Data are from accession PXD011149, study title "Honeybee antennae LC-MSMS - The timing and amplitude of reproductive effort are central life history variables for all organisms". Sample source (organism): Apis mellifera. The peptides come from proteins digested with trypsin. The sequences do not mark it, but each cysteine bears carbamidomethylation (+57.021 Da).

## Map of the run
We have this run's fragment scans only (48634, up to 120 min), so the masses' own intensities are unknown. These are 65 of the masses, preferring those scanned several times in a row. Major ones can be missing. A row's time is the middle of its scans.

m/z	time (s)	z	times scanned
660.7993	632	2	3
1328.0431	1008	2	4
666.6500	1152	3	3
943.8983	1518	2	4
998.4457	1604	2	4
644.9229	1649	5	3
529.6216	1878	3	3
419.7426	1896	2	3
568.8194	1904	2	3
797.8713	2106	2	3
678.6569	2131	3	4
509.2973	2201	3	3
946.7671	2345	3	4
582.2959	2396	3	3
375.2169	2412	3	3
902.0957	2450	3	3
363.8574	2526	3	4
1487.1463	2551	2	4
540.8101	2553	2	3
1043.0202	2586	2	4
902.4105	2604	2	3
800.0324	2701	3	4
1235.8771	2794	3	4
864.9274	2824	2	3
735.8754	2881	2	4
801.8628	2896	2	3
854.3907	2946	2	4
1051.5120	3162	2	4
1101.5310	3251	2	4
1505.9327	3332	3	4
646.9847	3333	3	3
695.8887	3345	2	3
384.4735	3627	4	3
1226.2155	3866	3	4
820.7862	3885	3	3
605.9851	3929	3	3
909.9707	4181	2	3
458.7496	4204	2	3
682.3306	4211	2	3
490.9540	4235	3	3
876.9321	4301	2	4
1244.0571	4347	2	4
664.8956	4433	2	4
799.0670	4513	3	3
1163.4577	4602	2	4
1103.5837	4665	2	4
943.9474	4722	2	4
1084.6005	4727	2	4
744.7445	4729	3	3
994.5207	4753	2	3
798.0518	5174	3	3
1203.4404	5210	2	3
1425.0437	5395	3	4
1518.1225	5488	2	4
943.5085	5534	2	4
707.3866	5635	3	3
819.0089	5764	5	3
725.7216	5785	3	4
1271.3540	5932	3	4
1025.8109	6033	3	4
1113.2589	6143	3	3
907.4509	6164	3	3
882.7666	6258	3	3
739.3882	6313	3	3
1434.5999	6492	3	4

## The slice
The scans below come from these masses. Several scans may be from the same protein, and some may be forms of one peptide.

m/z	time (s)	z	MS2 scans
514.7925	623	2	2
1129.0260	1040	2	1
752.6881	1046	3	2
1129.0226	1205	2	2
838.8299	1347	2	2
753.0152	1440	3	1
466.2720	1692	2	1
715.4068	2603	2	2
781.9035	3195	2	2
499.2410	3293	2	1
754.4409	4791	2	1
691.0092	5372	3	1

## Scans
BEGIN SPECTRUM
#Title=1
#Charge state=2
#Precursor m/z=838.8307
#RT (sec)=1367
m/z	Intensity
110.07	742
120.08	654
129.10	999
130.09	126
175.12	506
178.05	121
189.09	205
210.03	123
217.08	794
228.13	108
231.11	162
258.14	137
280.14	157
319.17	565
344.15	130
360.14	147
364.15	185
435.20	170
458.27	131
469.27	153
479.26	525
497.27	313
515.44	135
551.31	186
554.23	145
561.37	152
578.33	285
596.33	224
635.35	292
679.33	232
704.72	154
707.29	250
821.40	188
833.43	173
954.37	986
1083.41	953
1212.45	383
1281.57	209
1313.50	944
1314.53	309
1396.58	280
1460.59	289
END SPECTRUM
Hits:
  SEFTEEDCCSIGSR, almost certain
Fragment ions: {"175.12": "y1", "319.17": "y3", "954.37": "y8", "1083.41": "y9", "1212.45": "y10", "1313.50": "y11", "1460.59": "y12", "217.08": "b2", "364.15": "b3", "189.09": "a2", "258.14": "SIG internal", "120.08": "imm. F"}

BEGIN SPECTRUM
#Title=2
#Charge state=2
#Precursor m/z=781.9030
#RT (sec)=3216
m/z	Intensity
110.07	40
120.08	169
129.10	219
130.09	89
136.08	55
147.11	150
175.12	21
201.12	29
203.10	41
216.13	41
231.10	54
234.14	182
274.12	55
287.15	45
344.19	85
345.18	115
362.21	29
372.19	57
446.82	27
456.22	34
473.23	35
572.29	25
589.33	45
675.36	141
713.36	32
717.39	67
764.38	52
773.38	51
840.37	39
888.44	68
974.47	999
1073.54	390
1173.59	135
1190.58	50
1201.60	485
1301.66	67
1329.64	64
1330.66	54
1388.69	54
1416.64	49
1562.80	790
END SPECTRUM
Hits:
  (pyro)-QFLFRPSDVQQSK, almost certain
Fragment ions: {"147.11": "y1", "234.14": "y2", "362.21": "y3", "589.33": "y5", "888.44": "y8", "372.19": "b3", "675.36": "b5", "974.47": "b8", "1073.54": "b9", "1201.60": "b10", "1329.64": "b11", "129.10": "y1-H2O", "130.09": "y1-NH3", "216.13": "y2-H2O", "345.18": "y3-NH3", "473.23": "y4-NH3", "1173.59": "y10-H2O", "717.39": "y12-H2O²⁺", "344.19": "a3", "1301.66": "a11", "773.38": "p-NH3²⁺", "1562.80": "p", "456.22": "RPSD internal", "120.08": "imm. F"}

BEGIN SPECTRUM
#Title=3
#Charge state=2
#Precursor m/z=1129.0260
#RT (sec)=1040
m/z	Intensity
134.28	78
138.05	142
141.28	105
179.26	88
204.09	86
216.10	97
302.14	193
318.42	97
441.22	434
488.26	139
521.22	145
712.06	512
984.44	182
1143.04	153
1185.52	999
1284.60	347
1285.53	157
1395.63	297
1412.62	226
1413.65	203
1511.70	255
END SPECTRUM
Hits:
  IAETDSQVQVSNGSGNIDHER at M+1, highly likely
Fragment ions: {"441.22": "y3", "984.44": "y9", "1185.52": "y11", "1284.60": "y12", "1412.62": "y13", "1511.70": "y14", "1395.63": "y13-NH3", "216.10": "SQ internal"}

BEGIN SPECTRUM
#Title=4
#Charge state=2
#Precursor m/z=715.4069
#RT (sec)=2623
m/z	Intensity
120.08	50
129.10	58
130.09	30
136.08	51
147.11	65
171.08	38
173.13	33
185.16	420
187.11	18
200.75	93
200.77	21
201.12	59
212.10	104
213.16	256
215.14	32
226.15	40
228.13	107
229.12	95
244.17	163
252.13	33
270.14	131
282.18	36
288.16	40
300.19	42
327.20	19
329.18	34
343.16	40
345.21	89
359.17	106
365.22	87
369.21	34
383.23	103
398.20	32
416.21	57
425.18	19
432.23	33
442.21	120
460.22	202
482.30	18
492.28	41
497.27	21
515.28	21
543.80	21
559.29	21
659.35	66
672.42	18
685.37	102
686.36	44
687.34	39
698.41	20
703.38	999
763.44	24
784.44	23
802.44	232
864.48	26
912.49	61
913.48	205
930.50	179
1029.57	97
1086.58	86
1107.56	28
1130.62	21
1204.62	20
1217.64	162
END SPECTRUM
Hits:
  IVSTVQVPNFTPK, almost certain
Fragment ions: {"147.11": "y1", "244.17": "y2", "345.21": "y3", "492.28": "y4", "703.38": "y6", "802.44": "y7", "930.50": "y8", "1029.57": "y9", "1130.62": "y10", "1217.64": "y11", "213.16": "b2", "300.19": "b3", "129.10": "y1-H2O", "130.09": "y1-NH3", "226.15": "y2-H2O", "327.20": "y3-H2O", "685.37": "y6-H2O", "784.44": "y7-H2O", "912.49": "y8-H2O", "913.48": "y8-NH3", "282.18": "b3-H2O", "383.23": "b4-H2O", "482.30": "b5-H2O", "185.16": "a2", "173.13": "TV-CO internal", "187.11": "VS internal", "201.12": "TV internal", "212.10": "PN internal", "228.13": "VQ internal", "270.14": "VST-H2O internal", "288.16": "VST internal", "329.18": "TVQ internal", "359.17": "PNF internal", "416.21": "STVQ internal", "460.22": "PNFT internal", "120.08": "imm. F"}

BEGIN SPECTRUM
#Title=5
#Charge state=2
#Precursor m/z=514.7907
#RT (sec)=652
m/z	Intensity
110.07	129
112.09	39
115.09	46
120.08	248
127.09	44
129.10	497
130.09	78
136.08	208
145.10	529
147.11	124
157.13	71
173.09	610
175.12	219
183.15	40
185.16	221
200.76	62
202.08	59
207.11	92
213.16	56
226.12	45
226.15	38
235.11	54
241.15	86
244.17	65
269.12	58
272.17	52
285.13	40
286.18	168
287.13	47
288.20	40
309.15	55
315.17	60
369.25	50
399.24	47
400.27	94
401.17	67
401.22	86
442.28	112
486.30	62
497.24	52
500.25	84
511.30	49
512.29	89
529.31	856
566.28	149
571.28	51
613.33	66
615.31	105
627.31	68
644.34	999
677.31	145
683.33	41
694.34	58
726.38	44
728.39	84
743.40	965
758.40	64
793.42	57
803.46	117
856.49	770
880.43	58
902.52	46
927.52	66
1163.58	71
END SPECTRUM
Hits:
  TALVDERPK, almost certain
Fragment ions: {"147.11": "y1", "244.17": "y2", "400.27": "y3", "529.31": "y4", "644.34": "y5", "743.40": "y6", "856.49": "y7", "927.52": "y8", "173.09": "b2", "286.18": "b3", "129.10": "y1-H2O", "130.09": "y1-NH3", "226.15": "y2-H2O", "511.30": "y4-H2O", "627.31": "y5-NH3", "726.38": "y6-NH3", "145.10": "a2", "185.16": "LV-CO internal", "213.16": "LV internal", "500.25": "VDER internal", "112.09": "imm. R-NH3"}

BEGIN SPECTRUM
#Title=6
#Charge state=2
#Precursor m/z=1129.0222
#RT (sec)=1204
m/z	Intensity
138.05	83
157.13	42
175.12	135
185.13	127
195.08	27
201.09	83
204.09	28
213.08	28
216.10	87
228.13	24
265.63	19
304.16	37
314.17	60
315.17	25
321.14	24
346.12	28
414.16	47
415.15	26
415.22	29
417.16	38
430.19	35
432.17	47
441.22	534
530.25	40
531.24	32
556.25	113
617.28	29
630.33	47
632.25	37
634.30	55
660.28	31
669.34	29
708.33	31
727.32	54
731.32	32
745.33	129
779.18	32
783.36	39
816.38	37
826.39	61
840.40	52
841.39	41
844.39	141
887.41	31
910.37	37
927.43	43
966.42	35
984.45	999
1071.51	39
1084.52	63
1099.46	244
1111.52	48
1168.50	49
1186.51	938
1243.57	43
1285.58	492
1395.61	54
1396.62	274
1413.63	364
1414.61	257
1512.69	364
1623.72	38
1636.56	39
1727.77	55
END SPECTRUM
Hits:
  IAETDSQVQVSN(deam)GSGNIDHER, almost certain
Fragment ions: {"175.12": "y1", "304.16": "y2", "441.22": "y3", "556.25": "y4", "669.34": "y5", "840.40": "y7", "927.43": "y8", "984.45": "y9", "1099.46": "y10", "1186.51": "y11", "1285.58": "y12", "1413.63": "y13", "1512.69": "y14", "1727.77": "y16", "185.13": "b2", "314.17": "b3", "415.22": "b4", "530.25": "b5", "617.28": "b6", "745.33": "b7", "844.39": "b8", "1071.51": "b10", "966.42": "y9-H2O", "1168.50": "y11-H2O", "634.30": "y12-H2O²⁺", "1395.61": "y13-H2O", "1396.62": "y13-NH3", "1623.72": "y15-NH3", "727.32": "b7-H2O", "826.39": "b8-H2O", "157.13": "a2", "201.09": "AE internal", "216.10": "SQ internal", "228.13": "QV internal", "315.17": "SQV internal", "417.16": "AETD internal", "430.19": "DSQV internal", "432.17": "TDSQ internal"}

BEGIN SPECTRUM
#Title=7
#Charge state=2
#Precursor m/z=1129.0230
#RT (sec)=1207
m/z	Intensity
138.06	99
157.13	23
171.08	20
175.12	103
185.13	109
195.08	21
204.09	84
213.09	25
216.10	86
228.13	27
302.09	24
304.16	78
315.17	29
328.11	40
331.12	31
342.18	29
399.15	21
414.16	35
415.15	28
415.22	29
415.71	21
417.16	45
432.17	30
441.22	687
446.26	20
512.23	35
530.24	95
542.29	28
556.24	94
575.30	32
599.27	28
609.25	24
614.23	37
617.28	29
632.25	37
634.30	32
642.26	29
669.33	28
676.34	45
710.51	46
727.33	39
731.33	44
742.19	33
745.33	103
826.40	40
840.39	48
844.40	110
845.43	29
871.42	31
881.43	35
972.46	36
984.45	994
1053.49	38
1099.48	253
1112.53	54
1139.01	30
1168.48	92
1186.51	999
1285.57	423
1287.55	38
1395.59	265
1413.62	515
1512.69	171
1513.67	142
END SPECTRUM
The same precursor as scan 6 and at about the same time. Recurring here: scan 6's y5, y7, y9, y10, y11, y12, y13 and y14.
Hits:
  IAETDSQVQVSN(deam)GSGNIDHER, almost certain
Fragment ions: {"175.12": "y1", "304.16": "y2", "441.22": "y3", "556.24": "y4", "669.33": "y5", "840.39": "y7", "984.45": "y9", "1099.48": "y10", "1186.51": "y11", "1285.57": "y12", "1413.62": "y13", "1512.69": "y14", "185.13": "b2", "415.22": "b4", "530.24": "b5", "617.28": "b6", "745.33": "b7", "844.40": "b8", "972.46": "b9", "1168.48": "y11-H2O", "512.23": "b5-H2O", "599.27": "b6-H2O", "727.33": "b7-H2O", "826.40": "b8-H2O", "157.13": "a2", "216.10": "SQ internal", "228.13": "QV internal", "315.17": "SQV internal", "331.12": "DSQ internal", "417.16": "AETD internal", "432.17": "TDSQ internal"}

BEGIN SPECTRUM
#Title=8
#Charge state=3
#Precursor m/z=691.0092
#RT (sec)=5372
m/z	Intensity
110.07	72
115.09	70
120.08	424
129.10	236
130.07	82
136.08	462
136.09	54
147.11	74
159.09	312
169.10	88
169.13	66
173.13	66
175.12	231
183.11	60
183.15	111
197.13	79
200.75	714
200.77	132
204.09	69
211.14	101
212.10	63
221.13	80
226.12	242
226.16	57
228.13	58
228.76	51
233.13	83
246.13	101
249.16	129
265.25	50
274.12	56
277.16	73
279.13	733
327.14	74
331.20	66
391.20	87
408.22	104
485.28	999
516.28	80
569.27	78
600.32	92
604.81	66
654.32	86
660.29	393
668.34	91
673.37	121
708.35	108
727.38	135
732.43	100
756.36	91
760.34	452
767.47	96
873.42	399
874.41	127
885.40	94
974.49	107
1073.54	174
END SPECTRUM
Hits:
  CIEWAPQLSILCDPNVR, almost certain
Fragment ions: {"175.12": "y1", "485.28": "y4", "600.32": "y5", "760.34": "y6", "873.42": "y7", "1073.54": "y9", "274.12": "b2", "660.29": "b5", "885.40": "b7", "246.13": "a2", "159.09": "imm. W"}

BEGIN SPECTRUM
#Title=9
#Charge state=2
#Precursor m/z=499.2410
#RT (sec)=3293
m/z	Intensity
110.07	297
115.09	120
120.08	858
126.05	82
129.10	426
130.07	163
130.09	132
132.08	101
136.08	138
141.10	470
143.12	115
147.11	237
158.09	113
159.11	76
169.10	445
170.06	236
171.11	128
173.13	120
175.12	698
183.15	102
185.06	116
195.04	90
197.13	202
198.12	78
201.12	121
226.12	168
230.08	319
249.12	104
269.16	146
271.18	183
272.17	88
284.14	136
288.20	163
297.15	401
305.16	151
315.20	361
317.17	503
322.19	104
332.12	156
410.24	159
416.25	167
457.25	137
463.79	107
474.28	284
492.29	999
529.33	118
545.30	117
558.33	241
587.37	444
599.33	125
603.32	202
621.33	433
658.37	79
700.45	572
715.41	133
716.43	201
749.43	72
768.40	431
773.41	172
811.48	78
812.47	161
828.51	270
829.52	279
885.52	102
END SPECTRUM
Hits:
  DNFEGLFR, almost certain
Fragment ions: {"175.12": "y1", "322.19": "y2", "492.29": "y4", "621.33": "y5", "768.40": "y6", "230.08": "b2", "158.09": "y1-NH3", "305.16": "y2-NH3", "474.28": "y4-H2O", "603.32": "y5-H2O", "120.08": "imm. F"}
Likely interfering peptide: WPWITPAK, 2+, precursor 499.78. Ions: y1 147.11, b2 284.14, y3 315.20, y4 416.25, y5 529.33, y6 715.41, y7 812.47

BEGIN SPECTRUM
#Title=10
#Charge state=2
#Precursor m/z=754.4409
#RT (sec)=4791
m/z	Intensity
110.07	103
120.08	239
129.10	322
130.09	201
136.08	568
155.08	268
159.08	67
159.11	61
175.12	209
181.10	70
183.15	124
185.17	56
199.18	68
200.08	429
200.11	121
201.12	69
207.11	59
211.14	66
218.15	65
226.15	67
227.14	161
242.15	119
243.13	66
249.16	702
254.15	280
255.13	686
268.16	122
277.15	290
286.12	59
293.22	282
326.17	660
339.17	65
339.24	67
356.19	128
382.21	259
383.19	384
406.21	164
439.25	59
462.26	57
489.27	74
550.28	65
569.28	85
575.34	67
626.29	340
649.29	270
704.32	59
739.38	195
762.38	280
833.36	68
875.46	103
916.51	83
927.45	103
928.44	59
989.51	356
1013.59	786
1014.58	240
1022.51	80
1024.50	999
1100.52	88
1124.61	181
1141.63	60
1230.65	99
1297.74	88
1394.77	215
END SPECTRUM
Hits:
  LPGVQPLEVLESVK, almost certain
Fragment ions: {"462.26": "y4", "575.34": "y5", "1013.59": "y9", "1141.63": "y10", "1297.74": "y12", "1394.77": "y13", "211.14": "b2", "268.16": "b3", "129.10": "y1-H2O", "130.09": "y1-NH3", "1124.61": "y10-NH3", "916.51": "b9-NH3", "183.15": "a2"}
Likely interfering peptide: YILQNILCNVEK, 2+, precursor 753.90. Ions: b2 277.15, y4 489.27, y5 649.29, y6 762.38, y7 875.46, y8 989.51, y10 1230.65

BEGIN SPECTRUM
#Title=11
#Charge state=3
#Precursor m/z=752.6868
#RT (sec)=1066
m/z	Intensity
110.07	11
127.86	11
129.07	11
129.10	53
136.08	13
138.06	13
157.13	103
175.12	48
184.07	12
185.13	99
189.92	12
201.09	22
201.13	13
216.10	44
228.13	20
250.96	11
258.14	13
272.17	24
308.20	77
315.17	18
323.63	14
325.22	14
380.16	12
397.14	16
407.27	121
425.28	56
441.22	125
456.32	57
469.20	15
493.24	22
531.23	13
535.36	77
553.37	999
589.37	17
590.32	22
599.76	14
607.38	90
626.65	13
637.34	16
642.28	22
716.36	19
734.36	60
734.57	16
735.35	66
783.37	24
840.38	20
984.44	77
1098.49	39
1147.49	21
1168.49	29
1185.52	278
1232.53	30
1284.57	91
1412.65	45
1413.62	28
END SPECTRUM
Against scan 6, the neutral mass is about 0.99 Da lighter. The peaks in common include that scan's b2, y1, y3, y7 and y9. Moved by the same mass: scan 6's y10 to 1098.49, y11 to 1185.52, y12 to 1284.57, y13 to 1412.65.
Hits:
  IAETDSQVQVSNGSGNIDHER, almost certain
Fragment ions: {"175.12": "y1", "441.22": "y3", "783.37": "y6", "840.38": "y7", "984.44": "y9", "1098.49": "y10", "1185.52": "y11", "1284.57": "y12", "1412.65": "y13", "185.13": "b2", "1168.49": "y11-NH3", "157.13": "a2", "315.17": "SQV internal", "110.07": "imm. H"}

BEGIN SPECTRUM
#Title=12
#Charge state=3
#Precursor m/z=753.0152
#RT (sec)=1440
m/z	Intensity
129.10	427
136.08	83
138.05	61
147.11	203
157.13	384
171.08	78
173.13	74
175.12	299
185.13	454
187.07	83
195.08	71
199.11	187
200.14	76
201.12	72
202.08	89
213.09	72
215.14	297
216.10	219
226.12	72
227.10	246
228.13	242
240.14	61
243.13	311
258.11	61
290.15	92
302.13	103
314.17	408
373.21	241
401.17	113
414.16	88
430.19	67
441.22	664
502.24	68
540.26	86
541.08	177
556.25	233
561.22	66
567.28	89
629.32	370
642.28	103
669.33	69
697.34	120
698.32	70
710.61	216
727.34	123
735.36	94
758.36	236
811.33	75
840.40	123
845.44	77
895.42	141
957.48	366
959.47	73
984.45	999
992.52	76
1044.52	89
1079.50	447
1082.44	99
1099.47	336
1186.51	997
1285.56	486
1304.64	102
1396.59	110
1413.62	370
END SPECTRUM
The same neutral mass as scan 6, at another charge, but 4 min later. Recurring here: scan 6's y3, y4, y7, y9, y10, y11, y12 and y13.
Hits:
  IAETDSQVQVSN(deam)GSGNIDHER, almost certain
Fragment ions: {"175.12": "y1", "441.22": "y3", "556.25": "y4", "669.33": "y5", "840.40": "y7", "984.45": "y9", "1099.47": "y10", "1186.51": "y11", "1285.56": "y12", "1413.62": "y13", "185.13": "b2", "314.17": "b3", "1082.44": "y10-NH3", "1396.59": "y13-NH3", "698.32": "y13-H2O²⁺", "157.13": "a2", "200.14": "QV-CO internal", "202.08": "GSG internal", "216.10": "SQ internal", "228.13": "QV internal", "302.13": "AET internal", "430.19": "DSQV internal"}

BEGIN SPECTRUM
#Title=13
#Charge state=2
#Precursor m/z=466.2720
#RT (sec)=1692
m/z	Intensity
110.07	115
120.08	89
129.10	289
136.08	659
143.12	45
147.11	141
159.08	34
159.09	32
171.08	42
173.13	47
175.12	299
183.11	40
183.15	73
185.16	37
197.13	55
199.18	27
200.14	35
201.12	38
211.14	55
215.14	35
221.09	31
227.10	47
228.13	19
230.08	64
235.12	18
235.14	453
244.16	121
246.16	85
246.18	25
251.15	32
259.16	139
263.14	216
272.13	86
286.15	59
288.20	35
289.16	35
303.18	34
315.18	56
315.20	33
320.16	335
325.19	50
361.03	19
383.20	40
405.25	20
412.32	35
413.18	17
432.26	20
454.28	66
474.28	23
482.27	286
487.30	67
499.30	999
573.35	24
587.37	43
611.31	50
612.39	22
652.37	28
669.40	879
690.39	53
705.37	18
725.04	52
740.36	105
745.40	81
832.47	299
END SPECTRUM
Hits:
  VYGIPINR, almost certain
Fragment ions: {"175.12": "y1", "289.16": "y2", "499.30": "y4", "612.39": "y5", "669.40": "y6", "832.47": "y7", "263.14": "b2", "320.16": "b3", "272.13": "y2-NH3", "482.27": "y4-NH3", "235.14": "a2", "183.15": "IP-CO internal", "200.14": "IN-CO internal", "211.14": "IP internal", "221.09": "YG internal", "228.13": "IN internal", "325.19": "PIN internal", "136.08": "imm. Y"}

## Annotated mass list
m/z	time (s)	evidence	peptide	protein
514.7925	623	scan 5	TALVDERPK	E1 ubiquitin-activating enzyme (A0A7M7R561)
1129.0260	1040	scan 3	IAETDSQVQVSNGSGNIDHER at M+1	E1 ubiquitin-activating enzyme (A0A7M7R561)
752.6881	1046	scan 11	IAETDSQVQVSNGSGNIDHER	E1 ubiquitin-activating enzyme (A0A7M7R561)
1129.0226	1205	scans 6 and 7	IAETDSQVQVSN(deam)GSGNIDHER	E1 ubiquitin-activating enzyme (A0A7M7R561)
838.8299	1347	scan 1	SEFTEEDCCSIGSR	E1 ubiquitin-activating enzyme (A0A7M7R561)
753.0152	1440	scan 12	IAETDSQVQVSN(deam)GSGNIDHER	E1 ubiquitin-activating enzyme (A0A7M7R561)
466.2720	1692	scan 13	VYGIPINR	E1 ubiquitin-activating enzyme (A0A7M7R561)
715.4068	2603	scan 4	IVSTVQVPNFTPK	E1 ubiquitin-activating enzyme (A0A7M7R561)
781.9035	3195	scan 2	(pyro)-QFLFRPSDVQQSK	E1 ubiquitin-activating enzyme (A0A7M7R561)
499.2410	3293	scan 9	DNFEGLFR	E1 ubiquitin-activating enzyme (A0A7M7R561)
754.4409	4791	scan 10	LPGVQPLEVLESVK	E1 ubiquitin-activating enzyme (A0A7M7R561)
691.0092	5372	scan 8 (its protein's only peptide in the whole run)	CIEWAPQLSILCDPNVR	UDP-glucuronosyltransferase (A0A7M7R579) (rests on one peptide)

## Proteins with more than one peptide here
- Scans 1, 2, 3, 4, 5, 6, 7, 9, 10, 11, 12 and 13: 8 peptides of E1 ubiquitin-activating enzyme (410958, A0A7M7R561). These scans cover residues 433-446, 511-523, 645-652, 674-696, 770-777, 785-797 and 802-822 of its 1049 residues.